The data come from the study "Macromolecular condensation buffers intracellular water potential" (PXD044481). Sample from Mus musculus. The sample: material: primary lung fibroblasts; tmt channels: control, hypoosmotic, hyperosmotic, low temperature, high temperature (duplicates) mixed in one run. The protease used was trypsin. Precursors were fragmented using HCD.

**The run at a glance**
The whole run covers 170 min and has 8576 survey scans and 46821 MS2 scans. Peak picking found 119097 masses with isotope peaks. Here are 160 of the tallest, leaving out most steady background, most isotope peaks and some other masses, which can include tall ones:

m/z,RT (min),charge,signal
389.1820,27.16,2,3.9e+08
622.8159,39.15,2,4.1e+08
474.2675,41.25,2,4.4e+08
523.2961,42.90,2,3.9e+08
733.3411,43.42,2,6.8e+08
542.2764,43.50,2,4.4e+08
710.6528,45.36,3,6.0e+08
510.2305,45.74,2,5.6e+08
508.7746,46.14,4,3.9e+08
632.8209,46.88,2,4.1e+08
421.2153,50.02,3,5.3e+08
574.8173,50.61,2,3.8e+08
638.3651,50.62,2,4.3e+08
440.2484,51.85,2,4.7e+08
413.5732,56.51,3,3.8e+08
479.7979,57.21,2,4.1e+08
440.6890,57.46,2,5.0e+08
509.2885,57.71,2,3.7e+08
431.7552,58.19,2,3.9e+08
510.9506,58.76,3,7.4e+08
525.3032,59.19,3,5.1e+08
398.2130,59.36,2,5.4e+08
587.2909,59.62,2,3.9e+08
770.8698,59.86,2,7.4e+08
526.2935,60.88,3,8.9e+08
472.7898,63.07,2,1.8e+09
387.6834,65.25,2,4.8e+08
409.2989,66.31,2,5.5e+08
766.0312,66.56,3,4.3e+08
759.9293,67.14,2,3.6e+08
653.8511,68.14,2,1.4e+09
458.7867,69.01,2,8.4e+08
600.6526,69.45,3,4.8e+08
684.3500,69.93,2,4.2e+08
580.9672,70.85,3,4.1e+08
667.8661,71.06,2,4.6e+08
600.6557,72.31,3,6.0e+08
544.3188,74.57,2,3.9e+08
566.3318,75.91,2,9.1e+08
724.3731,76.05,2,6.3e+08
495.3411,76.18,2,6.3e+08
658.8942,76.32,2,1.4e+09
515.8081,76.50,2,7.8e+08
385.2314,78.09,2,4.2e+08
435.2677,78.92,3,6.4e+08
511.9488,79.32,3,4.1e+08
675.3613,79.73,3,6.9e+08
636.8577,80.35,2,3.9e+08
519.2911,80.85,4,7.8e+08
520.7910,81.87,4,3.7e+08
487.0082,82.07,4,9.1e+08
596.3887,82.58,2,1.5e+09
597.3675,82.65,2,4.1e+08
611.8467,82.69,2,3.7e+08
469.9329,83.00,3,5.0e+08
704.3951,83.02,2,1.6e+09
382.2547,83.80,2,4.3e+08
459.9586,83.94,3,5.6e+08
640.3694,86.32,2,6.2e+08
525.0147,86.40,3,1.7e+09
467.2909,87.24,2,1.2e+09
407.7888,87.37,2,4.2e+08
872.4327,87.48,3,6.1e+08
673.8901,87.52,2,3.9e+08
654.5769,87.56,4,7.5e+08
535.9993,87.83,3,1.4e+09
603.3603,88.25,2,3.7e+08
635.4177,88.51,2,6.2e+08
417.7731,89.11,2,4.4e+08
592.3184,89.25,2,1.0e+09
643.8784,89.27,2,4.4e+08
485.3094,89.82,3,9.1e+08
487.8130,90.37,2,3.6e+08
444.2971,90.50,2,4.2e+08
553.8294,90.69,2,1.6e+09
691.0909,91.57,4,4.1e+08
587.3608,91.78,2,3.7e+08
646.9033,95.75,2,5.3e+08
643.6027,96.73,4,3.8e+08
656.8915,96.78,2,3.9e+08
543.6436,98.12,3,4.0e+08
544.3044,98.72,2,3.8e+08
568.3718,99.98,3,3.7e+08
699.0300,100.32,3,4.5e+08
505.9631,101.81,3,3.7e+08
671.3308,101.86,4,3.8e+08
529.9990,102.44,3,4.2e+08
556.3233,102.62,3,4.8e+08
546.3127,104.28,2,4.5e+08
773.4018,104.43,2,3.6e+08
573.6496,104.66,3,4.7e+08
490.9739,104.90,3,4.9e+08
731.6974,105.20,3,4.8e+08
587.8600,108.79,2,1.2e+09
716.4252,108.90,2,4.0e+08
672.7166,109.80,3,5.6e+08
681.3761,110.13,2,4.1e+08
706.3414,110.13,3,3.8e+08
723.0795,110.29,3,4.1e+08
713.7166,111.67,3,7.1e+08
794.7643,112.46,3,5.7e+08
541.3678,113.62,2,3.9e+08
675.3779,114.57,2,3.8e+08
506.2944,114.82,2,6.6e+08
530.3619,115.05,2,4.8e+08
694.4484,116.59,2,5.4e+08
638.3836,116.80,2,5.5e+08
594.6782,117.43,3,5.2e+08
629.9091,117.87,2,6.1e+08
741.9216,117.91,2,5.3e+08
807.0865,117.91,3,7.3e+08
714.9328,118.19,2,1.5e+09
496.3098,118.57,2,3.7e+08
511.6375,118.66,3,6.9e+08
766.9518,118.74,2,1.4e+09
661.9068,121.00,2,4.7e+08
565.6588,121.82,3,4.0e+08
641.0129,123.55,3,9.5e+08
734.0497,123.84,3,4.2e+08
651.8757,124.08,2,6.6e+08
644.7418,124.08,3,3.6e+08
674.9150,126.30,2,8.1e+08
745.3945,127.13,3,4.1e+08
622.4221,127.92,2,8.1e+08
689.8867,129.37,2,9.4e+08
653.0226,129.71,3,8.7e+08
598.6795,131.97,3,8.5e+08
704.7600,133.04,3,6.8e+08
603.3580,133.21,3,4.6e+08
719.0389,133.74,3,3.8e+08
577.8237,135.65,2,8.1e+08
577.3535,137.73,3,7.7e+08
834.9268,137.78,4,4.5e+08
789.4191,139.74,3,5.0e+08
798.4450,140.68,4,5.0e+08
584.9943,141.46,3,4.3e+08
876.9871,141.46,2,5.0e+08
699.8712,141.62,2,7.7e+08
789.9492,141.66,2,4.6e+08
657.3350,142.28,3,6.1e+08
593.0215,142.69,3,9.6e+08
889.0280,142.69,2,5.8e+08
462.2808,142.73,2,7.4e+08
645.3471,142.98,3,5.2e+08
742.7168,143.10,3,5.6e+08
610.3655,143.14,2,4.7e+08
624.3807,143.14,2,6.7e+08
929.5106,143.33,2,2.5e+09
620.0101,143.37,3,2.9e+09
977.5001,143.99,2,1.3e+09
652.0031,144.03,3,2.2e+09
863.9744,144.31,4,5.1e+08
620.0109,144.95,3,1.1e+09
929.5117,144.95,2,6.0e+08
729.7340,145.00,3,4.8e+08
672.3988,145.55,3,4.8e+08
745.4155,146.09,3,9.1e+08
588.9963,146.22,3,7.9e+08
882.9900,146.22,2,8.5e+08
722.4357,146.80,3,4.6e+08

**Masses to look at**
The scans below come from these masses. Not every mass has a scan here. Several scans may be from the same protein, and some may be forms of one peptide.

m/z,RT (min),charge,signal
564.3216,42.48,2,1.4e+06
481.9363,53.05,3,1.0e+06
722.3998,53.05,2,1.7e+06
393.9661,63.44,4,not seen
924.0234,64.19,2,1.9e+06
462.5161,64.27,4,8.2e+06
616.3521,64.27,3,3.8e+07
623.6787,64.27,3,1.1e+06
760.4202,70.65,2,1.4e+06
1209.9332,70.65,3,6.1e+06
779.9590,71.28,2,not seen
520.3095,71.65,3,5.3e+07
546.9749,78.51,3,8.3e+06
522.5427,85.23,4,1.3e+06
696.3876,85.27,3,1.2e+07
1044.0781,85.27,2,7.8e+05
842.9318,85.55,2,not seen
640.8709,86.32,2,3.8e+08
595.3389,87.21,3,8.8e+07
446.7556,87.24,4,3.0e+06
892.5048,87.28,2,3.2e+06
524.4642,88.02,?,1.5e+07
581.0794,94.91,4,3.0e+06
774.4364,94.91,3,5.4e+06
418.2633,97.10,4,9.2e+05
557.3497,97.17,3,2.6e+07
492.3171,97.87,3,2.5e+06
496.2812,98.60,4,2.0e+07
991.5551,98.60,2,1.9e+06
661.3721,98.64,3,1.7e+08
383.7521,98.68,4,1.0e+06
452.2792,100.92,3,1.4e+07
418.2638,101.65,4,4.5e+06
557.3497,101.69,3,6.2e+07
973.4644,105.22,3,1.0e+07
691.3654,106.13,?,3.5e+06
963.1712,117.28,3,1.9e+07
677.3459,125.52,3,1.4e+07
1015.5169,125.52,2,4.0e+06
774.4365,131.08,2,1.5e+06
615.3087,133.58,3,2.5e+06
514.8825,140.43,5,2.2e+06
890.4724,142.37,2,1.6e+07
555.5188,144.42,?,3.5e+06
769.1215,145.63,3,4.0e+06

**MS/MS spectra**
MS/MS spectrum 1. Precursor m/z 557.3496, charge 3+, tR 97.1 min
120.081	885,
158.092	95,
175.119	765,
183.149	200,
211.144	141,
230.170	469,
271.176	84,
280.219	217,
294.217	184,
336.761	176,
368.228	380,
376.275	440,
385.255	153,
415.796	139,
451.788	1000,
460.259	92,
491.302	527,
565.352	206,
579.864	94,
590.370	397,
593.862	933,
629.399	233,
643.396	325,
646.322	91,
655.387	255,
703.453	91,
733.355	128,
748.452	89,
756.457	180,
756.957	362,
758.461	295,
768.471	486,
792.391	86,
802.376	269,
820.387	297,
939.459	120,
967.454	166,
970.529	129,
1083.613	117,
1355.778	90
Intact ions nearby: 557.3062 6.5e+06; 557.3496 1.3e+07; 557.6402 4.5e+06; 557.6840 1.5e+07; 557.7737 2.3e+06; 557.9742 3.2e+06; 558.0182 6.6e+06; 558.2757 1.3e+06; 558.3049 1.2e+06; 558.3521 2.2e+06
Shortlist:
1. (+229.16)-K(+229.16)ISDLGGGVPLR (99%)
Interpreted peaks: {"175.12": "y(1)", "385.26": "y(3)", "271.18": "y(5)^2+", "655.39": "y(7)", "768.47": "y(8)", "970.53": "y(10)", "1083.61": "y(11)", "294.22": "b(1)^2+", "451.79": "b(4)^2+", "565.35": "b(7)^2+", "593.86": "b(8)^2+", "643.40": "b(9)^2+", "158.09": "y(1)-NH3", "368.23": "y(3)-NH3", "183.15": "int(PL-CO)", "211.14": "int(PL)", "230.17": "tag ion"}

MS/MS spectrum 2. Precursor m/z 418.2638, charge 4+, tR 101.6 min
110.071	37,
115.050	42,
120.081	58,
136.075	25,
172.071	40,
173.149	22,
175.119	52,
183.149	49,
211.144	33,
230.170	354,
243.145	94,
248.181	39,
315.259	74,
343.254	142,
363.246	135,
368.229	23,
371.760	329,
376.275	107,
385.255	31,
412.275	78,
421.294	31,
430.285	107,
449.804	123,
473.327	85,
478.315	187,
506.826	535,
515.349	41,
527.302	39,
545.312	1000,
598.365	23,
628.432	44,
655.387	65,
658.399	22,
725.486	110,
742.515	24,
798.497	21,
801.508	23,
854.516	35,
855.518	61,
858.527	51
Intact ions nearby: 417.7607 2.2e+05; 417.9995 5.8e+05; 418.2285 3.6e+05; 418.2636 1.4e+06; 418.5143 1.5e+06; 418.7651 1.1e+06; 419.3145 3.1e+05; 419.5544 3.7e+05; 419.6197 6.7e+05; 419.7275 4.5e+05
Shortlist:
1. (+229.16)-ISDLGGGVPLRK(+229.16) (99%)
Interpreted peaks: {"376.28": "y(1)", "742.52": "y(4)", "371.76": "y(4)^2+", "421.29": "y(5)^2+", "449.80": "y(6)^2+", "478.32": "y(7)^2+", "506.83": "y(8)^2+", "343.25": "b(1)", "430.29": "b(2)", "545.31": "b(3)", "658.40": "b(4)", "515.35": "y(2)-NH3", "628.43": "y(3)-NH3", "725.49": "y(4)-NH3", "363.25": "y(4)-NH3^2+", "655.39": "y(11)-H2O^2+", "412.28": "b(2)-H2O", "527.30": "b(3)-H2O", "315.26": "a(1)", "115.05": "int(GG)", "172.07": "int(GGG)", "183.15": "int(PL-CO)", "211.14": "int(PL)", "230.17": "tag ion"}

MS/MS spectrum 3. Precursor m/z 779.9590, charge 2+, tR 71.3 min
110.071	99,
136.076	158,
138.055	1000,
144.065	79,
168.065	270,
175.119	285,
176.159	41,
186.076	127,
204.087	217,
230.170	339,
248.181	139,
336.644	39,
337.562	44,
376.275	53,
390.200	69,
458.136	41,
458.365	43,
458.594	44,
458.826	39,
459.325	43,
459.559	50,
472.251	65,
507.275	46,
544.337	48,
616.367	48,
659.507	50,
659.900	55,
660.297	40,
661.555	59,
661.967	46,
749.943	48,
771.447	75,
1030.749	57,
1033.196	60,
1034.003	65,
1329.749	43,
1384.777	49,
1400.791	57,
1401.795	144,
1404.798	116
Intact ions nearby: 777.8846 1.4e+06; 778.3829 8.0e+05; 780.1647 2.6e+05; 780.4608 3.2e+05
Shortlist:
1. (+229.16)-C(+57.02)LIK(+229.16)NPAER (90%)
Interpreted peaks: {"175.12": "y(1)", "472.25": "y(4)", "390.20": "b(1)", "616.37": "b(3)", "544.34": "b(5)^2+", "771.45": "prec-NH3^2+", "230.17": "tag ion"}

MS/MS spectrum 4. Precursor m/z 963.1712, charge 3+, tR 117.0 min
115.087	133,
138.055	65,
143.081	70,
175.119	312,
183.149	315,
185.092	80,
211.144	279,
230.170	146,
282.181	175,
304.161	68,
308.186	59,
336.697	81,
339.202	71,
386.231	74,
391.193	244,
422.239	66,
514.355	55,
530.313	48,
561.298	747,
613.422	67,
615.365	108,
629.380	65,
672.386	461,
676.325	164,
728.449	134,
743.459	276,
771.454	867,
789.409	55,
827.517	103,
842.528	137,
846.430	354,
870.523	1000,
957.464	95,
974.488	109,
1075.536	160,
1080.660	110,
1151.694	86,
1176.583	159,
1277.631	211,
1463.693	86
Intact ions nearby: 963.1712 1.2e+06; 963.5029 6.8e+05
Shortlist: no reliable match

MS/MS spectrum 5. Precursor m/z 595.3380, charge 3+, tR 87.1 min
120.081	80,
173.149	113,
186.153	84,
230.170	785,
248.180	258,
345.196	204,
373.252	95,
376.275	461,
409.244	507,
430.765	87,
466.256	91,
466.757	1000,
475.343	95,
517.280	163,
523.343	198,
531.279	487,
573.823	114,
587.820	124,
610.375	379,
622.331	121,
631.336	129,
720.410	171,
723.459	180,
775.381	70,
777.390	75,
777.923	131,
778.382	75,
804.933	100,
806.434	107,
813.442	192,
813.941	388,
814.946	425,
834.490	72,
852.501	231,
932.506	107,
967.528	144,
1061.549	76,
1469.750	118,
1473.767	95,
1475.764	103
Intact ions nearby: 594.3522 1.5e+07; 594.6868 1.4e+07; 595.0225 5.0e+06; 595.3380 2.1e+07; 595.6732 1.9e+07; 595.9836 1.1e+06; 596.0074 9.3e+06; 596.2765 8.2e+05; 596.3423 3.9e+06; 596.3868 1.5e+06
Shortlist:
1. (+229.16)-DK(+229.16)DDELSFK(+229.16) (99%)
Interpreted peaks: {"376.28": "y(1)", "523.34": "y(2)", "610.38": "y(3)", "723.46": "y(4)", "852.50": "y(5)", "967.53": "y(6)", "720.41": "y(8)^2+", "345.20": "b(1)", "409.24": "b(3)^2+", "932.51": "b(4)", "466.76": "b(4)^2+", "1061.55": "b(5)", "531.28": "b(5)^2+", "587.82": "b(6)^2+", "631.34": "b(7)^2+", "834.49": "y(5)-H2O", "622.33": "b(7)-H2O^2+", "120.08": "Imm-F", "230.17": "tag ion"}

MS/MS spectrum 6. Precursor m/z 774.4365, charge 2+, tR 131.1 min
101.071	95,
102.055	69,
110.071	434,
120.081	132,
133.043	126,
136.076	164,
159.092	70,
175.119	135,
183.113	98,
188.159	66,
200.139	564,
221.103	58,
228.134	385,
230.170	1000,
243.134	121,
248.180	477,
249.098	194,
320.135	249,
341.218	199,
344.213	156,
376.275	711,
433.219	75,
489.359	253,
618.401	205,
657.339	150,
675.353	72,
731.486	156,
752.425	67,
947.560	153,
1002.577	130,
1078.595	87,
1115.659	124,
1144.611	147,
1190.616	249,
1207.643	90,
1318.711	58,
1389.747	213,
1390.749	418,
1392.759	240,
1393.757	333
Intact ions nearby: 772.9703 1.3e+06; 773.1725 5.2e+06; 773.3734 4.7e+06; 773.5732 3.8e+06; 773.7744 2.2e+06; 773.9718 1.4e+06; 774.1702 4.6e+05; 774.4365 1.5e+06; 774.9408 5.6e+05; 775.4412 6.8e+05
Shortlist: no peptide assigned

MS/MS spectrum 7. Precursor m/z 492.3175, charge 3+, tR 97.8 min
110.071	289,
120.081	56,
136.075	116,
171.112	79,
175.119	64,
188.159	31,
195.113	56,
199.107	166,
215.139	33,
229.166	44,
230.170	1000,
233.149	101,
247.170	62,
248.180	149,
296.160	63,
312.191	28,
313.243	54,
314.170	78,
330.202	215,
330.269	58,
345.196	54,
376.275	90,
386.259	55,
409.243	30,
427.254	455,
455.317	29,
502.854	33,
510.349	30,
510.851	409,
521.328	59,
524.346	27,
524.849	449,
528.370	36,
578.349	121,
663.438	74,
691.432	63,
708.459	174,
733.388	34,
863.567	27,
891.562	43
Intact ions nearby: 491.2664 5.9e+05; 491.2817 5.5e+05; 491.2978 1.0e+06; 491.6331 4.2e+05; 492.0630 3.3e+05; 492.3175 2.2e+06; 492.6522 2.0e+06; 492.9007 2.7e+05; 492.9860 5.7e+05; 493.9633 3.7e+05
Shortlist:
1. K(+229.16)YGLK(+229.16)PPTL (50%)
2. (+229.16)-KYGLK(+229.16)PPTL (45%)
Too few site-determining ions to place the modification firmly.
Interpreted peaks, assuming the first: {"233.15": "y(2)", "330.20": "y(3)", "427.25": "y(4)", "521.33": "b(2)", "578.35": "b(3)", "691.43": "b(4)", "524.85": "b(5)^2+", "215.14": "y(2)-H2O", "312.19": "y(3)-H2O", "409.24": "y(4)-H2O", "330.27": "a(1)", "663.44": "a(4)", "296.16": "int(PPT)", "528.37": "int(GLK(+229.16))", "136.08": "Imm-Y", "230.17": "tag ion"}

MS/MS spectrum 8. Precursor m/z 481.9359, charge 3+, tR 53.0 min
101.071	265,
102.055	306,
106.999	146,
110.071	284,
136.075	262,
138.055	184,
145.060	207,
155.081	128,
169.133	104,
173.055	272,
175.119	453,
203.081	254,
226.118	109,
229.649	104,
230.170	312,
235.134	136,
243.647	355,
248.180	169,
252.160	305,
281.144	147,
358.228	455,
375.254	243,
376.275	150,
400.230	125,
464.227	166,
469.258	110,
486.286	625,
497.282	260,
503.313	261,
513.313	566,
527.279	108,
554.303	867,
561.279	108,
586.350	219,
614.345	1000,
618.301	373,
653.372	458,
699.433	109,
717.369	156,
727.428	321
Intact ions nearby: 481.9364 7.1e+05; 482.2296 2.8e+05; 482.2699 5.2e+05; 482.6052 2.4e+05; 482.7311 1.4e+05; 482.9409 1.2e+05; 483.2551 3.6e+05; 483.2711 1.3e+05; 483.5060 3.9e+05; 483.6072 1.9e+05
Shortlist:
1. (+229.16)-QQQLVGPAM(+15.99)AR (99%)
Interpreted peaks: {"175.12": "y(1)", "464.23": "y(4)", "561.28": "y(5)", "281.14": "y(5)^2+", "618.30": "y(6)", "717.37": "y(7)", "358.23": "b(1)", "486.29": "b(2)", "614.35": "b(3)", "727.43": "b(4)", "400.23": "y(4)-CH4SO", "497.28": "y(5)-CH4SO", "554.30": "y(6)-CH4SO", "653.37": "y(7)-CH4SO", "469.26": "b(2)-NH3", "586.35": "a(3)", "699.43": "a(4)", "226.12": "int(GPA)", "101.07": "Imm-Q", "230.17": "tag ion"}

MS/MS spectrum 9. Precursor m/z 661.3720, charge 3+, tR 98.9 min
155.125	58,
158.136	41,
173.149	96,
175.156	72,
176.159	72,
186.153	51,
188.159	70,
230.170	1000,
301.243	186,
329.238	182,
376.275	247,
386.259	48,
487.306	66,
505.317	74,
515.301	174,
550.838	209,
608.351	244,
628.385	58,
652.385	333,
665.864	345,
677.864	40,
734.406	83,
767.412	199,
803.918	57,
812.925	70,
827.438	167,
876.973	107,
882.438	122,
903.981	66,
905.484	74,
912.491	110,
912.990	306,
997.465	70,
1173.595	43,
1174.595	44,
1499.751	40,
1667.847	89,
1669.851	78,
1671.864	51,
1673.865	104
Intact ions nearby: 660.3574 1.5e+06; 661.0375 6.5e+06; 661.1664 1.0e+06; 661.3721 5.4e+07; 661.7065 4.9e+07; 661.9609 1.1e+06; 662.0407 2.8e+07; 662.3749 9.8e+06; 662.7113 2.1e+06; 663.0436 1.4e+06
Shortlist:
1. (+229.16)-VGELK(+229.16)DDDFEK(+229.16) (99%)
Interpreted peaks: {"376.28": "y(1)", "505.32": "y(2)", "652.39": "y(3)", "767.41": "y(4)", "882.44": "y(5)", "997.47": "y(6)", "677.86": "y(7)^2+", "734.41": "y(8)^2+", "827.44": "y(10)^2+", "329.24": "b(1)", "386.26": "b(2)", "515.30": "b(3)", "628.39": "b(4)", "550.84": "b(6)^2+", "608.35": "b(7)^2+", "665.86": "b(8)^2+", "803.92": "b(10)^2+", "301.24": "a(1)", "487.31": "a(3)", "230.17": "tag ion"}

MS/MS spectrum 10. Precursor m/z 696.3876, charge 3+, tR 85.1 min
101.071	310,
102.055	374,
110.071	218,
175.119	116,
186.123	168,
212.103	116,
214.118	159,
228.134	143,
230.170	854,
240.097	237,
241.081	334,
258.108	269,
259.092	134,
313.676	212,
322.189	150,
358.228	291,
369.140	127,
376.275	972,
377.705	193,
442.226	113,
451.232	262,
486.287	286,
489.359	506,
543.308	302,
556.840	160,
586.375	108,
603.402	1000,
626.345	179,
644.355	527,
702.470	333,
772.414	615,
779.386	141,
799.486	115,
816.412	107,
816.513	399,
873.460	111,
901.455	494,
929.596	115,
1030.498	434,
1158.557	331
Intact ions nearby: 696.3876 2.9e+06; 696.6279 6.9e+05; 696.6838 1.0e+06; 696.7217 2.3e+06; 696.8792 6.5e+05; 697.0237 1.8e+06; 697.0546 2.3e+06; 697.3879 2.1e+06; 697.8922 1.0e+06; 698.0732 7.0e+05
Shortlist:
1. (+229.16)-QQGTQEEQLNVNLK(+229.16) (99%)
Interpreted peaks: {"376.28": "y(1)", "489.36": "y(2)", "603.40": "y(3)", "702.47": "y(4)", "816.51": "y(5)", "929.60": "y(6)", "358.23": "b(1)", "486.29": "b(2)", "543.31": "b(3)", "644.36": "b(4)", "772.41": "b(5)", "901.46": "b(6)", "1030.50": "b(7)", "1158.56": "b(8)", "586.38": "y(3)-NH3", "799.49": "y(5)-NH3", "626.35": "b(4)-H2O", "873.46": "a(6)", "186.12": "int(NV-CO)", "214.12": "int(NV)", "228.13": "int(LN)", "240.10": "int(QE-H2O)", "241.08": "int(EE-H2O)", "258.11": "int(QE)", "259.09": "int(EE)", "101.07": "Imm-Q", "102.06": "Imm-E", "230.17": "tag ion"}

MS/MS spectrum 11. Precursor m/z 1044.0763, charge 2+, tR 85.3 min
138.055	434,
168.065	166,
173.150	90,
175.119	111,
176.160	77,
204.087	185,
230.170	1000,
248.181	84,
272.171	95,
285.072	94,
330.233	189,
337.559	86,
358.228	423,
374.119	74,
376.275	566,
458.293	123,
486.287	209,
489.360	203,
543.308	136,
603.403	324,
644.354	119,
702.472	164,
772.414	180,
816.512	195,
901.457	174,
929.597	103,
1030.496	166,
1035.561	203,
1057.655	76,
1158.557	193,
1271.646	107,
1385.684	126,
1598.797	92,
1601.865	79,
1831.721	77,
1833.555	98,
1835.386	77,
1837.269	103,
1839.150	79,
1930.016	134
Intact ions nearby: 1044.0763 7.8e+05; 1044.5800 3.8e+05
The same neutral mass as scan 10, in a different charge state and at about the same time. The peaks in common include that scan's b(7), b(8), y(1), y(2), y(3), y(4), y(5) and y(6).
Shortlist:
1. (+229.16)-QQGTQEEQLNVNLK(+229.16) (99%)
Interpreted peaks: {"376.28": "y(1)", "489.36": "y(2)", "603.40": "y(3)", "702.47": "y(4)", "816.51": "y(5)", "929.60": "y(6)", "1057.66": "y(7)", "1601.87": "y(12)", "358.23": "b(1)", "486.29": "b(2)", "543.31": "b(3)", "644.35": "b(4)", "772.41": "b(5)", "901.46": "b(6)", "1030.50": "b(7)", "1158.56": "b(8)", "1271.65": "b(9)", "1385.68": "b(10)", "1598.80": "b(12)", "330.23": "a(1)", "458.29": "a(2)", "1035.56": "prec-NH3^2+", "230.17": "tag ion"}

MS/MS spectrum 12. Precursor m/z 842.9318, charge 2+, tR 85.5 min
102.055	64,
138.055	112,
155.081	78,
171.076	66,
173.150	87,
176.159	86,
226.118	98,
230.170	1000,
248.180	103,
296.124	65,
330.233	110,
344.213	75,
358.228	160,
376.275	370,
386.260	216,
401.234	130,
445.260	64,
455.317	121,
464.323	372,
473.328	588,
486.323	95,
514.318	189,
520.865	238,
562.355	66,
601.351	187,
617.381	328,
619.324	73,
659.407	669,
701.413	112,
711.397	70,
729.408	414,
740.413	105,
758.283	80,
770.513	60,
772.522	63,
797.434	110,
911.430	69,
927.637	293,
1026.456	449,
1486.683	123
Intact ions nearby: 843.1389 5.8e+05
Shortlist:
1. (+229.16)-QSSSYEDPWK(+229.16) (99%)
Interpreted peaks: {"376.28": "y(1)", "562.36": "y(2)", "659.41": "y(3)", "358.23": "b(1)", "445.26": "b(2)", "619.32": "b(4)", "911.43": "b(6)", "1026.46": "b(7)", "330.23": "a(1)", "102.06": "Imm-E", "230.17": "tag ion"}

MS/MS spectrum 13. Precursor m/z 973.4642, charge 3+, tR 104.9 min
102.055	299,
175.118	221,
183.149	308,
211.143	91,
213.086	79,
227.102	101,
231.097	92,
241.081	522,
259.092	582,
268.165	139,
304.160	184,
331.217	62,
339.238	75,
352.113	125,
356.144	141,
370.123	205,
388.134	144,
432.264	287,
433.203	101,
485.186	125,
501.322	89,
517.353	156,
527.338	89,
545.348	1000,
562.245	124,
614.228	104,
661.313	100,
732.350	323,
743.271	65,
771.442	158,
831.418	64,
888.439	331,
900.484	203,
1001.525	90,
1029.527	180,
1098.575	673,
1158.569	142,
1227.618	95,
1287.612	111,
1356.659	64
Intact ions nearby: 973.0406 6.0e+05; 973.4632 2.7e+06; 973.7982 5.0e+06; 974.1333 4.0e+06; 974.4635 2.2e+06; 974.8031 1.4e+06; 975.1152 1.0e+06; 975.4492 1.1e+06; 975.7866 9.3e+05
Shortlist:
1. (+229.16)-HSSVYPTQ(+0.98)EELEAVQNM(+15.99)VSHTER at M+1 (40%)
2. (+229.16)-HSSVYPTQEELEAVQNM(+15.99)VSHTER at M+2 (10%)
3. (+229.16)-TMEAHPYSTMHNSNNYLHLSVSR (5%)
Interpreted peaks, assuming the first: {"175.12": "y(1)", "304.16": "y(2)", "1287.61": "y(11)", "900.48": "b(6)", "1001.53": "b(7)", "339.24": "a(1)", "102.06": "Imm-E"}

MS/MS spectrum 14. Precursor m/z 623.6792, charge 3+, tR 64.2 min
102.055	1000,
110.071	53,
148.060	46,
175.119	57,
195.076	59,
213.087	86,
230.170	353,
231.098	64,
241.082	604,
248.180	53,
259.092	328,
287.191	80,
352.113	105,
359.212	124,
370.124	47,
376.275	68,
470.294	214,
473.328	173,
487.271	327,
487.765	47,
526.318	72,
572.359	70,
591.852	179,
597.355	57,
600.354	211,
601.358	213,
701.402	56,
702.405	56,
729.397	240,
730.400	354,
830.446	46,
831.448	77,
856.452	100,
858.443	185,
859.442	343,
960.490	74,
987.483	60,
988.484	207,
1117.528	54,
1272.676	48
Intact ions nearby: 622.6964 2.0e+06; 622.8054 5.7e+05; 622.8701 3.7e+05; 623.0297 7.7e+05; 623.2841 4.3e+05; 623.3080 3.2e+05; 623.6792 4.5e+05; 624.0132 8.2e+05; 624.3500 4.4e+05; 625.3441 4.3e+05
Shortlist:
1. (+229.16)-GPAAAPGAASPPAEPK(+229.16), carrying a sodium ion in place of a proton (+21.982 Da) at an undetermined site (40%)
Interpreted peaks: {"376.28": "y(1)", "473.33": "y(2)", "1272.68": "y(11)", "287.19": "b(1)", "526.32": "b(4)", "597.36": "b(5)", "230.17": "tag ion"}

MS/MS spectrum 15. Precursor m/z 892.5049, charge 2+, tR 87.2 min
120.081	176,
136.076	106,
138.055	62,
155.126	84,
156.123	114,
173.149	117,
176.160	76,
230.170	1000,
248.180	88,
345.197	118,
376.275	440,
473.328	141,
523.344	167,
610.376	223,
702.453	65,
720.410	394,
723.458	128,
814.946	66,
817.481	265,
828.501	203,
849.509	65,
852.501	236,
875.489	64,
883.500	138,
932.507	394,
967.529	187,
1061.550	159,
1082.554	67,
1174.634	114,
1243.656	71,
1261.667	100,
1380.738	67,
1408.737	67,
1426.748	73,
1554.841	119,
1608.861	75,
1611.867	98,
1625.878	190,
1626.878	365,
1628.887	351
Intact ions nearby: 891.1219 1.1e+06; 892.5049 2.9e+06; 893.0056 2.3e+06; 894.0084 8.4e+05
Same neutral mass as scan 5, at another charge and at about the same time. Shared peaks include that scan's b(5), y(1), y(2), y(3), y(4), y(5), y(6) and y(8)^2+.
Shortlist:
1. (+229.16)-DK(+229.16)DDELSFK(+229.16) (99%)
Interpreted peaks: {"376.28": "y(1)", "523.34": "y(2)", "610.38": "y(3)", "723.46": "y(4)", "852.50": "y(5)", "967.53": "y(6)", "1082.55": "y(7)", "720.41": "y(8)^2+", "345.20": "b(1)", "702.45": "b(2)", "817.48": "b(3)", "932.51": "b(4)", "1061.55": "b(5)", "1174.63": "b(6)", "1261.67": "b(7)", "1408.74": "b(8)", "1243.66": "b(7)-H2O", "1380.74": "a(8)", "883.50": "prec-H2O^2+", "120.08": "Imm-F", "230.17": "tag ion"}

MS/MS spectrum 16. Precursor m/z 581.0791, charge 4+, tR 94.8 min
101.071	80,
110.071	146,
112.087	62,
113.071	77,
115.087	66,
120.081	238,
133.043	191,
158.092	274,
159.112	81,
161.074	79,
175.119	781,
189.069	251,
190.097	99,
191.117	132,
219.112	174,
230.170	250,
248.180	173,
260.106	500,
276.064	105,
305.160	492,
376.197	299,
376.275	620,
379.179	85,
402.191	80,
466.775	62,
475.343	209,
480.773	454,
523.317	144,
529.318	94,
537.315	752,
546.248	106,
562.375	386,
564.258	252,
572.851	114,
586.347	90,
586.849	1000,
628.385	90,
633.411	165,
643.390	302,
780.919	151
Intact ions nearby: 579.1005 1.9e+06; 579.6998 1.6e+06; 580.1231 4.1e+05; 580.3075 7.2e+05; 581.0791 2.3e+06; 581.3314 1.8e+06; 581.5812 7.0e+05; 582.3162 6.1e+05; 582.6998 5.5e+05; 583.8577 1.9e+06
Shortlist:
1. (+229.16)-DK(+229.16)EEIVIC(+57.02)DQASVK(+229.16) (99%)
Interpreted peaks: {"376.28": "y(1)", "475.34": "y(2)", "562.38": "y(3)", "633.41": "y(4)", "480.77": "b(4)^2+", "537.32": "b(5)^2+", "586.85": "b(6)^2+", "643.39": "b(7)^2+", "780.92": "b(9)^2+", "276.06": "int(C(+57.02)D)", "101.07": "Imm-Q", "133.04": "Imm-C(cam)", "230.17": "tag ion"}

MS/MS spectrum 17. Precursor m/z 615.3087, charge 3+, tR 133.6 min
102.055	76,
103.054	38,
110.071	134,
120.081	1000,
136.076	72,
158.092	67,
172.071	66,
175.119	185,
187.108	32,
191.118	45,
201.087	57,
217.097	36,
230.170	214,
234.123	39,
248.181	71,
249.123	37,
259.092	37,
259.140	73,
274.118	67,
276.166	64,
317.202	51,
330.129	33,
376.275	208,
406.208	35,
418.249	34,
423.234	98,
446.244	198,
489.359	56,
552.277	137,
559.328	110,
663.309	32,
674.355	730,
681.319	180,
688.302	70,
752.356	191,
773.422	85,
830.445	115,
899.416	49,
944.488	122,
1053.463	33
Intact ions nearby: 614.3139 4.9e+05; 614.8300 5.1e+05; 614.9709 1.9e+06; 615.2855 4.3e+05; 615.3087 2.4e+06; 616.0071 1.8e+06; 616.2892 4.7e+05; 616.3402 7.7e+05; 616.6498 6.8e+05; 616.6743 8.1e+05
Shortlist:
1. (+229.16)-SELDVGNFAEEFTR at M+1 (99%)
Interpreted peaks: {"175.12": "y(1)", "276.17": "y(2)", "423.23": "y(3)", "552.28": "y(4)", "681.32": "y(5)", "752.36": "y(6)", "899.42": "y(7)", "317.20": "b(1)", "446.24": "b(2)", "559.33": "b(3)", "674.36": "b(4)", "773.42": "b(5)", "830.45": "b(6)", "944.49": "b(7)", "158.09": "y(1)-NH3", "259.14": "y(2)-NH3", "406.21": "y(3)-NH3", "663.31": "y(5)-H2O", "1053.46": "y(9)-NH3", "418.25": "a(2)", "172.07": "int(GN)", "201.09": "int(AE)", "249.12": "int(FT)", "259.09": "int(EE)", "330.13": "int(AEE)", "102.06": "Imm-E", "120.08": "Imm-F", "230.17": "tag ion"}

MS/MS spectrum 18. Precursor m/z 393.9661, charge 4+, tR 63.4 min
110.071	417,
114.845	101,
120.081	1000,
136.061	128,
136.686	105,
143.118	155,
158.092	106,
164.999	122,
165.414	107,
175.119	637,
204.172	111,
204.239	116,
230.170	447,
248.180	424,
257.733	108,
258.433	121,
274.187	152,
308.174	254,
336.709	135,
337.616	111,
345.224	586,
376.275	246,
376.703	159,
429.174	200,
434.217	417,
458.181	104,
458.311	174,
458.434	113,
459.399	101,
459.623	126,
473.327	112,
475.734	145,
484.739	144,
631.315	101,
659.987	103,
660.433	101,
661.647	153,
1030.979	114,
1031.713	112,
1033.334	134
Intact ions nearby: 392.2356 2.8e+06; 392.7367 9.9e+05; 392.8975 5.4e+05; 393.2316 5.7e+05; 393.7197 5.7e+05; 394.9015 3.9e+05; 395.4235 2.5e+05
Shortlist:
1. (+229.16)-NRDHDTFLAVR (99%)
Interpreted peaks: {"175.12": "y(1)", "274.19": "y(2)", "345.22": "y(3)", "458.31": "y(4)", "308.17": "b(3)^2+", "376.70": "b(4)^2+", "434.22": "b(5)^2+", "484.74": "b(6)^2+", "158.09": "y(1)-NH3", "475.73": "b(6)-H2O^2+", "110.07": "Imm-H", "120.08": "Imm-F", "230.17": "tag ion"}

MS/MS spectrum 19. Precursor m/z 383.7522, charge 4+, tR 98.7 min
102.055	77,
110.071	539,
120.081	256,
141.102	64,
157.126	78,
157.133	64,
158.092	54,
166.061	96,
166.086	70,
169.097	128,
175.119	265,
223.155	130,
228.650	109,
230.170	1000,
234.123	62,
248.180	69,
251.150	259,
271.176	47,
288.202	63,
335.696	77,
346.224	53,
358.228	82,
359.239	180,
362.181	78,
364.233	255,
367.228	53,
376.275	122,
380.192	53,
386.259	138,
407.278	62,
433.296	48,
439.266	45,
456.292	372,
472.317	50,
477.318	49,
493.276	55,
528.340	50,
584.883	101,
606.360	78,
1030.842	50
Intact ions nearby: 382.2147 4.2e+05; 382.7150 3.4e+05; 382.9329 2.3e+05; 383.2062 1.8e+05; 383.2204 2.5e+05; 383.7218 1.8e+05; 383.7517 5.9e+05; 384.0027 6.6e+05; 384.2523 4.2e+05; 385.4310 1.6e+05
Shortlist:
1. LIHLEIK(+229.16)PAIR (95%)
Interpreted peaks: {"175.12": "y(1)", "288.20": "y(2)", "359.24": "y(3)", "456.29": "y(4)", "228.65": "y(4)^2+", "407.28": "y(5)^2+", "528.34": "y(7)^2+", "584.88": "y(8)^2+", "364.23": "b(3)", "477.32": "b(4)", "606.36": "b(5)", "158.09": "y(1)-NH3", "271.18": "y(2)-NH3", "439.27": "y(4)-NH3", "346.22": "b(3)-H2O", "141.10": "int(PA-CO)", "169.10": "int(PA)", "223.16": "int(IH-CO)", "251.15": "int(IH)", "362.18": "int(HLE-H2O)", "380.19": "int(HLE)", "493.28": "int(IHLE)", "102.06": "Imm-E", "110.07": "Imm-H", "230.17": "tag ion"}

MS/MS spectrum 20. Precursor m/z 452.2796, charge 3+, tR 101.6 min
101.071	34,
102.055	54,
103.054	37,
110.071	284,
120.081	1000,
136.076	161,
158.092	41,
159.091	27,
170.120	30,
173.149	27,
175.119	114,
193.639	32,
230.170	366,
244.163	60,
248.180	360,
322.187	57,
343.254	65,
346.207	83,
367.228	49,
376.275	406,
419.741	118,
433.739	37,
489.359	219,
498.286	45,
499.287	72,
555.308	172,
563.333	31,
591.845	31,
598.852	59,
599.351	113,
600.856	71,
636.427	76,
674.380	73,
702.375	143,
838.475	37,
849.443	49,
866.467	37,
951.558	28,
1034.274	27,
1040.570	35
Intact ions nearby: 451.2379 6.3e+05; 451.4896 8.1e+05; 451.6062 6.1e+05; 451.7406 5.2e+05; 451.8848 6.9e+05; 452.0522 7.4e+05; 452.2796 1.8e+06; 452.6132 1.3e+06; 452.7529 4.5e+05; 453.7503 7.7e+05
Shortlist:
1. (+229.16)-REGFFLK(+229.16) (75%)
Interpreted peaks: {"376.28": "y(1)", "489.36": "y(2)", "636.43": "y(3)", "193.64": "b(1)^2+", "866.47": "b(5)", "433.74": "b(5)^2+", "498.29": "b(2)-NH3", "555.31": "b(3)-NH3", "702.38": "b(4)-NH3", "849.44": "b(5)-NH3", "838.48": "a(5)", "102.06": "Imm-E", "120.08": "Imm-F", "230.17": "tag ion"}

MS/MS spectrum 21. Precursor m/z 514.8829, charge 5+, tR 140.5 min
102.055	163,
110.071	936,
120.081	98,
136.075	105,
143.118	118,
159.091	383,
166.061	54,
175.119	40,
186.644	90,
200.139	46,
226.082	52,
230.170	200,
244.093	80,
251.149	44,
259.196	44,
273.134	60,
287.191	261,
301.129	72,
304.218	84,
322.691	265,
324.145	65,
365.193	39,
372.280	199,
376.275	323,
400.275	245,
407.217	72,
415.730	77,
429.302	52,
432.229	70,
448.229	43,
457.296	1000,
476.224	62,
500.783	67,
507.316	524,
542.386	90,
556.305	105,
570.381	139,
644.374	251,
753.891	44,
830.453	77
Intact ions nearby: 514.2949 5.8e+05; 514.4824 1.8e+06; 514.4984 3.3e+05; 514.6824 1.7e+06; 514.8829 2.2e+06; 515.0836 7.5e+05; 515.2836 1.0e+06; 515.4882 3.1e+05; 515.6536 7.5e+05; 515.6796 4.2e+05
Shortlist:
1. (+229.16)-GIGIENIHYLNDGLWHMK(+229.16) at M+2 (95%)
Interpreted peaks: {"376.28": "y(1)", "507.32": "y(2)", "644.37": "y(3)", "322.69": "y(3)^2+", "830.45": "y(4)", "415.73": "y(4)^2+", "500.78": "y(6)^2+", "287.19": "b(1)", "400.28": "b(2)", "457.30": "b(3)", "570.38": "b(4)", "407.22": "y(4)-NH3^2+", "259.20": "a(1)", "372.28": "a(2)", "429.30": "a(3)", "542.39": "a(4)", "226.08": "int(EN-H2O)", "244.09": "int(EN)", "251.15": "int(IH)", "273.13": "int(HY-CO)", "301.13": "int(HY)", "324.15": "int(WH)", "365.19": "int(NIH)", "102.06": "Imm-E", "110.07": "Imm-H", "136.08": "Imm-Y", "159.09": "Imm-W", "230.17": "tag ion"}

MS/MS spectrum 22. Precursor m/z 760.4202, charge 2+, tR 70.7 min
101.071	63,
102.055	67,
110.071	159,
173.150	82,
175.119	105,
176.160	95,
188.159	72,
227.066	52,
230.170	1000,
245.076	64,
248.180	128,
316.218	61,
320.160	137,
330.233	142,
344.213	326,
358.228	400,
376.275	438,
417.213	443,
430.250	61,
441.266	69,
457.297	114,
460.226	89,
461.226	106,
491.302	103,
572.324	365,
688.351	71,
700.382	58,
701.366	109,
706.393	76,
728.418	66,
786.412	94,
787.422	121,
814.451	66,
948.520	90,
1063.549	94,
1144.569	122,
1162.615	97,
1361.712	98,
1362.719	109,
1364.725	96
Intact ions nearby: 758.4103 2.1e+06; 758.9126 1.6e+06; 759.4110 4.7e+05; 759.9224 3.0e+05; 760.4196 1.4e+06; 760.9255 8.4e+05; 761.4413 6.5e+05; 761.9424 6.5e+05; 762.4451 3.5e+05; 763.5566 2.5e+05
Shortlist:
1. (+229.16)-EASPSTLNDK(+229.16) (80%)
2. (+229.16)-EASPSLTNDK(+229.16) (5%)
Two adjacent residues could be the other way round.
Interpreted peaks, assuming the first: {"376.28": "y(1)", "491.30": "y(2)", "430.25": "b(2)", "701.37": "b(5)", "1144.57": "b(9)", "102.06": "Imm-E", "230.17": "tag ion"}

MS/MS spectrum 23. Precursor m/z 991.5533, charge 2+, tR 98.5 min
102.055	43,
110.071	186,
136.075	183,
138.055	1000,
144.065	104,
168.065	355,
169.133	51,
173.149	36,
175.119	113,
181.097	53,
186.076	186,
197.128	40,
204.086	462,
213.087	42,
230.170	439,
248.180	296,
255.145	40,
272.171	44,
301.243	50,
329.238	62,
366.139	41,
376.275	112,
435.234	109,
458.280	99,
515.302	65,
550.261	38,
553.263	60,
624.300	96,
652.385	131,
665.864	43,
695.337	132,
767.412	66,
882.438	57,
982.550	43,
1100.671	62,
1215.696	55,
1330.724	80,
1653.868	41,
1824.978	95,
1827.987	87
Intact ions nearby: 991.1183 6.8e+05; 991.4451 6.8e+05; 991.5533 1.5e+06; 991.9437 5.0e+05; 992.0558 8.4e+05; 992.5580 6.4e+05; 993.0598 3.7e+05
The same neutral mass as scan 9, in a different charge state and at about the same time. The peaks in common include that scan's b(1), b(3), b(8)^2+, y(1), y(3), y(4) and y(5).
Shortlist:
1. (+229.16)-VGELK(+229.16)DDDFEK(+229.16) (98%)
Interpreted peaks: {"376.28": "y(1)", "652.39": "y(3)", "767.41": "y(4)", "882.44": "y(5)", "1653.87": "y(10)", "329.24": "b(1)", "515.30": "b(3)", "1100.67": "b(6)", "1215.70": "b(7)", "1330.72": "b(8)", "665.86": "b(8)^2+", "301.24": "a(1)", "982.55": "prec-H2O^2+", "102.06": "Imm-E", "230.17": "tag ion"}

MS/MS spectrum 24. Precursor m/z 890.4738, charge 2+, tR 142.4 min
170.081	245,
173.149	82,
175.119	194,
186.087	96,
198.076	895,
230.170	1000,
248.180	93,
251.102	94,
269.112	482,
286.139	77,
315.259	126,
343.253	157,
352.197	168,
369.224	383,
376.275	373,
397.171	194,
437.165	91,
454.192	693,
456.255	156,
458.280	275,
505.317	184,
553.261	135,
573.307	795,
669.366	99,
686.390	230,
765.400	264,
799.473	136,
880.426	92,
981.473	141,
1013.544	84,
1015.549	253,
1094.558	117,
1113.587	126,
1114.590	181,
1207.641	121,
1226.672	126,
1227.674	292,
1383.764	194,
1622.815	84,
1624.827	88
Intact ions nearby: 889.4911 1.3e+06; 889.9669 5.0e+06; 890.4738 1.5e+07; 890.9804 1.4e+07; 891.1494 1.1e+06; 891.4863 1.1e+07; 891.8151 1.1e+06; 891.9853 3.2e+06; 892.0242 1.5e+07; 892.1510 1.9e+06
Shortlist:
1. (+229.16)-LDDILTDMEEK(+229.16) (99%)
Interpreted peaks: {"376.28": "y(1)", "505.32": "y(2)", "765.40": "y(4)", "880.43": "y(5)", "981.47": "y(6)", "1094.56": "y(7)", "1207.64": "y(8)", "343.25": "b(1)", "458.28": "b(2)", "573.31": "b(3)", "686.39": "b(4)", "799.47": "b(5)", "1015.55": "b(7)", "315.26": "a(1)", "230.17": "tag ion"}

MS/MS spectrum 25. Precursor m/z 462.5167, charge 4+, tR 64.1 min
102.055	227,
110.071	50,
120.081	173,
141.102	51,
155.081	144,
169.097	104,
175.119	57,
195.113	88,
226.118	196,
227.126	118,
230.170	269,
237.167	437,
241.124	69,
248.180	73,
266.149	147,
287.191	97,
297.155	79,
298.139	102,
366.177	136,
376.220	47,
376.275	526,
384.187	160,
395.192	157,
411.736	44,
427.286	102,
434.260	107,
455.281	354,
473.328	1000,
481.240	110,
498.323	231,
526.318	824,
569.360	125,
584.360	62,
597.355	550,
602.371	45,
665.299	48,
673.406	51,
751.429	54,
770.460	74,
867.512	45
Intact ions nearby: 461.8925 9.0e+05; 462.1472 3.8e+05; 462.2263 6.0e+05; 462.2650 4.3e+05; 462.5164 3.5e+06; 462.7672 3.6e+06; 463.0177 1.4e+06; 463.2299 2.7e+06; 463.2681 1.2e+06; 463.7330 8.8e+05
Shortlist:
1. (+229.16)-GPAAAPGAASPPAEPK(+229.16) (99%)
Interpreted peaks: {"376.28": "y(1)", "473.33": "y(2)", "237.17": "y(2)^2+", "602.37": "y(3)", "673.41": "y(4)", "770.46": "y(5)", "867.51": "y(6)", "434.26": "y(6)^2+", "287.19": "b(1)", "455.28": "b(3)", "526.32": "b(4)", "597.36": "b(5)", "751.43": "b(7)", "584.36": "y(3)-H2O", "427.29": "a(3)", "498.32": "a(4)", "569.36": "a(5)", "141.10": "int(PA-CO)", "155.08": "int(PG)", "169.10": "int(PA)", "195.11": "int(PP)", "226.12": "int(APG)", "266.15": "int(PPA)", "297.16": "int(AAPG)", "298.14": "int(PAE)", "384.19": "int(PGAAS)", "395.19": "int(PPAE)", "481.24": "int(PGAASP)", "102.06": "Imm-E", "230.17": "tag ion"}

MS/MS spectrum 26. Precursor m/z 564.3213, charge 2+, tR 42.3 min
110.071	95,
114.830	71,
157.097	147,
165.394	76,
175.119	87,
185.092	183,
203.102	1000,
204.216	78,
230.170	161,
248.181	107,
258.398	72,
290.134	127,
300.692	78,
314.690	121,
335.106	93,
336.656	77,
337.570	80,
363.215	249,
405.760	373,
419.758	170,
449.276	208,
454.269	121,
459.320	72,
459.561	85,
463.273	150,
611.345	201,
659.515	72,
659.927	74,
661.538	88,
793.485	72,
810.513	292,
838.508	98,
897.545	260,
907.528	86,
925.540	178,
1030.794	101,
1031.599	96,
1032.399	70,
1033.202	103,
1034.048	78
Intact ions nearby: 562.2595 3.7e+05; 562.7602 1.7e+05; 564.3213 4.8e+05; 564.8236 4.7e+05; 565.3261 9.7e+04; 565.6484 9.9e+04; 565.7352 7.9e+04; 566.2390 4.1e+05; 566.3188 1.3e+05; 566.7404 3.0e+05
Shortlist:
1. (+229.16)-RANGPLSPS (95%)
Interpreted peaks: {"203.10": "y(2)", "290.13": "y(3)", "314.69": "b(4)^2+", "363.22": "b(5)^2+", "838.51": "b(6)", "419.76": "b(6)^2+", "925.54": "b(7)", "463.27": "b(7)^2+", "185.09": "y(2)-H2O", "611.35": "b(4)-NH3", "907.53": "b(7)-H2O", "454.27": "b(7)-H2O^2+", "810.51": "a(6)", "897.55": "a(7)", "230.17": "tag ion"}

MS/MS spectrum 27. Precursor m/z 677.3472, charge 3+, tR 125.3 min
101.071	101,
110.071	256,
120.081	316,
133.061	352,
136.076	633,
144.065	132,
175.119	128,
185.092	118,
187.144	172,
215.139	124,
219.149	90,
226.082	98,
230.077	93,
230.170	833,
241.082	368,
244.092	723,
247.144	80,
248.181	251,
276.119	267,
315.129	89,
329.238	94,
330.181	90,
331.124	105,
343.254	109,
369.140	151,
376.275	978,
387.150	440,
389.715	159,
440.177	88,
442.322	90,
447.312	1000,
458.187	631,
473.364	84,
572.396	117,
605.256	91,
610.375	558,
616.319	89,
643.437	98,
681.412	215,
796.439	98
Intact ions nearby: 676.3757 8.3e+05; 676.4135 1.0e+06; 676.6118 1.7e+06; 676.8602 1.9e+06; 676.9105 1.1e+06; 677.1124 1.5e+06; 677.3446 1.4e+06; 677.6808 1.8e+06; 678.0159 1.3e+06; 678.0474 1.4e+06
Shortlist:
1. (+42.01)-TDQAFVTLTTNDAYAK(+229.16) (99%)
Interpreted peaks: {"376.28": "y(1)", "447.31": "y(2)", "610.38": "y(3)", "681.41": "y(4)", "796.44": "y(5)", "144.07": "b(1)", "387.15": "b(3)", "458.19": "b(4)", "605.26": "b(5)", "389.72": "y(5)-H2O^2+", "241.08": "b(2)-H2O", "369.14": "b(3)-H2O", "440.18": "b(4)-H2O", "187.14": "int(TL-CO)", "215.14": "int(TL)", "219.15": "int(FV-CO)", "230.08": "int(ND)", "244.09": "int(DQ)", "247.14": "int(FV)", "315.13": "int(DQA)", "331.12": "int(TND)", "101.07": "Imm-Q", "120.08": "Imm-F", "136.08": "Imm-Y", "230.17": "tag ion"}

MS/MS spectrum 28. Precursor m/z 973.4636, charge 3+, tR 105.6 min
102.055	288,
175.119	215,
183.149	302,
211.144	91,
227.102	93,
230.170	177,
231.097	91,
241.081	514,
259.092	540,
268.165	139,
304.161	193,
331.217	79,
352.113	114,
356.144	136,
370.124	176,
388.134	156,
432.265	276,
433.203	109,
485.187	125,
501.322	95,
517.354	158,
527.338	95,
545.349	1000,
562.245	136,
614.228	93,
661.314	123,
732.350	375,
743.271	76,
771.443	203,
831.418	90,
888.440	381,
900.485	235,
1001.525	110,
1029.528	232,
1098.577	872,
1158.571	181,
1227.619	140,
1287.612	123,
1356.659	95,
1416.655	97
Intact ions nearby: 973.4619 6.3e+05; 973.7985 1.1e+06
Shortlist:
1. (+229.16)-HSSVYPTQ(+0.98)EELEAVQNM(+15.99)VSHTER at M+1 (55%)
2. (+229.16)-HSSVYPTQEELEAVQNM(+15.99)VSHTER at M+2 (15%)
Deamidation and a 13C precursor both add about 1 Da.
Interpreted peaks, assuming the first: {"175.12": "y(1)", "304.16": "y(2)", "1287.61": "y(11)", "1416.66": "y(12)", "900.49": "b(6)", "1001.53": "b(7)", "102.06": "Imm-E", "230.17": "tag ion"}

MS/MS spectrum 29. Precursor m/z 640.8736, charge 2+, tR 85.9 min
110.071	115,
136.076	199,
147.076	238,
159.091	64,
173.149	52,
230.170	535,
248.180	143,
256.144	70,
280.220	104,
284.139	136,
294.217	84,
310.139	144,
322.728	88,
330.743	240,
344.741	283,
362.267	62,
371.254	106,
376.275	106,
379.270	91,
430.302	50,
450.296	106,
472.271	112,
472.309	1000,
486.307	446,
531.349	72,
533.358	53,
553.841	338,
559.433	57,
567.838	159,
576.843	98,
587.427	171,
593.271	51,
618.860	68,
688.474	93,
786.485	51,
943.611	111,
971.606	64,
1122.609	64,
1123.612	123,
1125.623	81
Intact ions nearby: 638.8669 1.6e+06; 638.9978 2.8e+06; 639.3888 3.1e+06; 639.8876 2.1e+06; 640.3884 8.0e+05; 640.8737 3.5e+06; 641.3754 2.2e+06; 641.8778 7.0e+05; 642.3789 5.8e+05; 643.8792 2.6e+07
Shortlist: unknown

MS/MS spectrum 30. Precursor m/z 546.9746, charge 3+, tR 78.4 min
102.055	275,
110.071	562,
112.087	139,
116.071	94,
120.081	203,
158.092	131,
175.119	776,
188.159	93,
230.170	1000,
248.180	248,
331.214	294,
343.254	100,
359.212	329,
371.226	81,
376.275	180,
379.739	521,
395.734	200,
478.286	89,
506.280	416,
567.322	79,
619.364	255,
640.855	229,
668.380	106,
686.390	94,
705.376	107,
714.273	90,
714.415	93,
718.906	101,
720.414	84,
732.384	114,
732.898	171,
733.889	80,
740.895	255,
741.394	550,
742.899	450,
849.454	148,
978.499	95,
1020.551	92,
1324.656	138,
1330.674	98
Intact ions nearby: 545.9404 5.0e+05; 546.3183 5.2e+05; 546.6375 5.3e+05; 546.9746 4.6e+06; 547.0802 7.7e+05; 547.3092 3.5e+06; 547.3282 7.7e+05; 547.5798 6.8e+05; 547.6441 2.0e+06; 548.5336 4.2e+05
Shortlist:
1. (+229.16)-EFLTEEK(+229.16)ER (99%)
Interpreted peaks: {"175.12": "y(1)", "331.21": "y(3)^2+", "395.73": "y(4)^2+", "1020.55": "y(6)", "567.32": "y(7)^2+", "640.86": "y(8)^2+", "359.21": "b(1)", "506.28": "b(2)", "619.36": "b(3)", "720.41": "b(4)", "849.45": "b(5)", "978.50": "b(6)", "668.38": "b(7)^2+", "732.90": "b(8)^2+", "158.09": "y(1)-NH3", "478.29": "a(2)", "102.06": "Imm-E", "112.09": "Imm-R-NH3", "120.08": "Imm-F", "230.17": "tag ion"}

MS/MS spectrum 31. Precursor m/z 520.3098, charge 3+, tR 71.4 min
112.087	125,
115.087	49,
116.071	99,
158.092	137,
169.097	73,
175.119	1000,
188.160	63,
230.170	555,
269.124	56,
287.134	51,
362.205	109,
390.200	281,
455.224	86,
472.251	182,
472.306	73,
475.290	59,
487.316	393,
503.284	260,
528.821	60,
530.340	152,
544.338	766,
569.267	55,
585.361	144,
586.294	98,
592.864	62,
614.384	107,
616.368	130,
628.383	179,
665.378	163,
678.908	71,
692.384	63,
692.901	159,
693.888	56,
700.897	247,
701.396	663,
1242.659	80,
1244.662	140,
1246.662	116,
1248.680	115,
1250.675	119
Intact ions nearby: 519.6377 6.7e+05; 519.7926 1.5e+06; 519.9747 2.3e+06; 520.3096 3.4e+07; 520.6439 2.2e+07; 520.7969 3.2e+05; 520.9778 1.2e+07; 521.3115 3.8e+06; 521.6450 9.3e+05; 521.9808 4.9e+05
The same neutral mass as scan 3, in a different charge state and at about the same time. Shared peaks include scan 3's b(1), b(3), b(5)^2+, y(1) and y(4).
Shortlist:
1. (+229.16)-C(+57.02)LIK(+229.16)NPAER (99%)
Interpreted peaks: {"175.12": "y(1)", "472.25": "y(4)", "586.29": "y(5)", "528.82": "y(7)^2+", "585.36": "y(8)^2+", "390.20": "b(1)", "503.28": "b(2)", "616.37": "b(3)", "487.32": "b(4)^2+", "544.34": "b(5)^2+", "592.86": "b(6)^2+", "628.38": "b(7)^2+", "692.90": "b(8)^2+", "158.09": "y(1)-NH3", "287.13": "y(2)-NH3", "455.22": "y(4)-NH3", "569.27": "y(5)-NH3", "362.21": "a(1)", "475.29": "a(2)", "169.10": "int(PA)", "472.31": "int(K(+229.16)N)", "112.09": "Imm-R-NH3", "230.17": "tag ion"}

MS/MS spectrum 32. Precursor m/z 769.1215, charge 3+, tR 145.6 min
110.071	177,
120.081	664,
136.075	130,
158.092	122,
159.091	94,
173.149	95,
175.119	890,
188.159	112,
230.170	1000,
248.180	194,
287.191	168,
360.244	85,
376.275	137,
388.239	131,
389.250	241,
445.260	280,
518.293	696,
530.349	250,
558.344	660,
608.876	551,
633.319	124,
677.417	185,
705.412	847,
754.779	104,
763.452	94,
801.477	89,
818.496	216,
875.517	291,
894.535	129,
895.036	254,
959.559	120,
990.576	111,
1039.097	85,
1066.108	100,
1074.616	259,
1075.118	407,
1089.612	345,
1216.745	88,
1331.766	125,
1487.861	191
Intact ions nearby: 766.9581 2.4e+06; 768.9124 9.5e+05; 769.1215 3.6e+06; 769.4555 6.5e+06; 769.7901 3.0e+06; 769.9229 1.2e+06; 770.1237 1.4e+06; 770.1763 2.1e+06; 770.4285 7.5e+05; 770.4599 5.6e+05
Shortlist:
1. (+229.16)-GTGLFIGVDLIK(+229.16)DETLR (99%)
Interpreted peaks: {"175.12": "y(1)", "389.25": "y(3)", "518.29": "y(4)", "633.32": "y(5)", "990.58": "y(6)", "1216.75": "y(8)", "608.88": "y(8)^2+", "1331.77": "y(9)", "1487.86": "y(11)", "959.56": "y(15)^2+", "287.19": "b(1)", "388.24": "b(2)", "445.26": "b(3)", "558.34": "b(4)", "705.41": "b(5)", "818.50": "b(6)", "875.52": "b(7)", "1089.61": "b(9)", "894.54": "b(13)^2+", "158.09": "y(1)-NH3", "360.24": "a(2)", "530.35": "a(4)", "677.42": "a(5)", "763.45": "prec-NH3^3+", "120.08": "Imm-F", "230.17": "tag ion", "895.04": "b(13)^2+ iso1"}

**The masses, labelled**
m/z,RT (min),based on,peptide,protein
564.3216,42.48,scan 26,(+229.16)-RANGPLSPS,Rps6ka4
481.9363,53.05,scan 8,(+229.16)-QQQLVGPAM(+15.99)AR,Emilin1
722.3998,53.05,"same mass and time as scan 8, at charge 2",(+229.16)-QQQLVGPAM(+15.99)AR,Emilin1
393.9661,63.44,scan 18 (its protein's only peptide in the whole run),(+229.16)-NRDHDTFLAVR,Lman2 (rests on one peptide)
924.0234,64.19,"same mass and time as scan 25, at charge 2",(+229.16)-GPAAAPGAASPPAEPK(+229.16),Ubqln2
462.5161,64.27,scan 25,(+229.16)-GPAAAPGAASPPAEPK(+229.16),Ubqln2
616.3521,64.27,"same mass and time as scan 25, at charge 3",(+229.16)-GPAAAPGAASPPAEPK(+229.16),Ubqln2
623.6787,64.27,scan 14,(+229.16)-GPAAAPGAASPPAEPK(+229.16) with a sodium ion in place of a proton (+21.982 Da) (unlocalised) (only a guess),"Ubqln2, if the peptide is right"
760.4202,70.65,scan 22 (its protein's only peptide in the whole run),(+229.16)-EASPSTLNDK(+229.16) (uncertain),"Atxn1, if the peptide is right (rests on one peptide)"
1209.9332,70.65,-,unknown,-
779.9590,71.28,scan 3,(+229.16)-C(+57.02)LIK(+229.16)NPAER,Map2k1 (or a close relative)
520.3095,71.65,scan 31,(+229.16)-C(+57.02)LIK(+229.16)NPAER,Map2k1 (or a close relative)
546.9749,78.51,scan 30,(+229.16)-EFLTEEK(+229.16)ER,Rps6ka4
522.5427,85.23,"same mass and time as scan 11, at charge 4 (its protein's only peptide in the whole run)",(+229.16)-QQGTQEEQLNVNLK(+229.16),Bcam (rests on one peptide)
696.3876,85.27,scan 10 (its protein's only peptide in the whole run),(+229.16)-QQGTQEEQLNVNLK(+229.16),Bcam (rests on one peptide)
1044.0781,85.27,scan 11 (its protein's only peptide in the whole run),(+229.16)-QQGTQEEQLNVNLK(+229.16),Bcam (rests on one peptide)
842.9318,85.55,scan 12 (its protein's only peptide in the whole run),(+229.16)-QSSSYEDPWK(+229.16),Reps1 (rests on one peptide)
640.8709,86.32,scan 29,unknown,-
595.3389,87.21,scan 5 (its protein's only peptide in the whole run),(+229.16)-DK(+229.16)DDELSFK(+229.16),Abi1 (rests on one peptide)
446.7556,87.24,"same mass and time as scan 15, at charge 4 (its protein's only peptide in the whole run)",(+229.16)-DK(+229.16)DDELSFK(+229.16),Abi1 (rests on one peptide)
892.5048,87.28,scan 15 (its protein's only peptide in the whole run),(+229.16)-DK(+229.16)DDELSFK(+229.16),Abi1 (rests on one peptide)
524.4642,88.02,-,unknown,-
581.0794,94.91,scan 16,(+229.16)-DK(+229.16)EEIVIC(+57.02)DQASVK(+229.16),Ubqln4
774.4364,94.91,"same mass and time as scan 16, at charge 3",(+229.16)-DK(+229.16)EEIVIC(+57.02)DQASVK(+229.16),Ubqln4
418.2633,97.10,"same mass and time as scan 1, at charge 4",(+229.16)-K(+229.16)ISDLGGGVPLR,Pdk3
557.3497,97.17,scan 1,(+229.16)-K(+229.16)ISDLGGGVPLR,Pdk3
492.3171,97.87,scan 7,K(+229.16)YGLK(+229.16)PPTL (site uncertain),Tomm70
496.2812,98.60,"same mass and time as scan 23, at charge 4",(+229.16)-VGELK(+229.16)DDDFEK(+229.16),Map2k1
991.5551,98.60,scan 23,(+229.16)-VGELK(+229.16)DDDFEK(+229.16),Map2k1
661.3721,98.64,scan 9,(+229.16)-VGELK(+229.16)DDDFEK(+229.16),Map2k1
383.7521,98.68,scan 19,LIHLEIK(+229.16)PAIR,Map2k1
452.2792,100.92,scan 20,(+229.16)-REGFFLK(+229.16) (uncertain),"Rps6ka4, if the peptide is right"
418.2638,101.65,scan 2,(+229.16)-ISDLGGGVPLRK(+229.16),Pdk3
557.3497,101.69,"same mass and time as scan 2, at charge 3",(+229.16)-ISDLGGGVPLRK(+229.16),Pdk3
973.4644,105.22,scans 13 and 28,(+229.16)-HSSVYPTQ(+0.98)EELEAVQNM(+15.99)VSHTER at M+1 (uncertain),"Ilf3, if the peptide is right"
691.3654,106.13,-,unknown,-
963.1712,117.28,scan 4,unknown,-
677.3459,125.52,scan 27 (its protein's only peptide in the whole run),(+42.01)-TDQAFVTLTTNDAYAK(+229.16),Gyg1 (rests on one peptide)
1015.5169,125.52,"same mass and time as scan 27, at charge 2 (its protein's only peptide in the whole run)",(+42.01)-TDQAFVTLTTNDAYAK(+229.16),Gyg1 (rests on one peptide)
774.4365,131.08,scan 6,unknown,-
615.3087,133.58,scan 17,(+229.16)-SELDVGNFAEEFTR at M+1,Rps6ka4
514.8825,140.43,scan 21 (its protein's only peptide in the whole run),(+229.16)-GIGIENIHYLNDGLWHMK(+229.16) at M+2,Mcts1 (or a close relative) (rests on one peptide)
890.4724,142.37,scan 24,(+229.16)-LDDILTDMEEK(+229.16),Phykpl
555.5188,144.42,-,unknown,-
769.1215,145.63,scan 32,(+229.16)-GTGLFIGVDLIK(+229.16)DETLR,Phykpl

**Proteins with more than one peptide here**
- Scans 1 and 2: 2 peptides of [Pyruvate dehydrogenase (acetyl-transferring)] kinase isozyme 3, mitochondrial (Pdk3, Q922H2). These scans cover residues 284-296 of its 415 residues.
- Scans 3, 9, 19, 23 and 31: 3 peptides of Dual specificity mitogen-activated protein kinase kinase 1 (Map2k1, P31938). These scans cover residues 60-70, 98-108 and 341-349 of its 393 residues. 1 of the peptides could also come from a close relative.
- Scans 17, 26 and 30: 3 peptides of Ribosomal protein S6 kinase alpha-4 (Rps6ka4, Q9Z2B9). These scans cover residues 185-193, 324-337 and 765-773 of its 773 residues. Scan 20 may belong here too.
- Scans 24 and 32: 2 peptides of 5-phosphohydroxy-L-lysine phospho-lyase (Phykpl, Q8R1K4). These scans cover residues 362-378 and 429-439 of its 467 residues.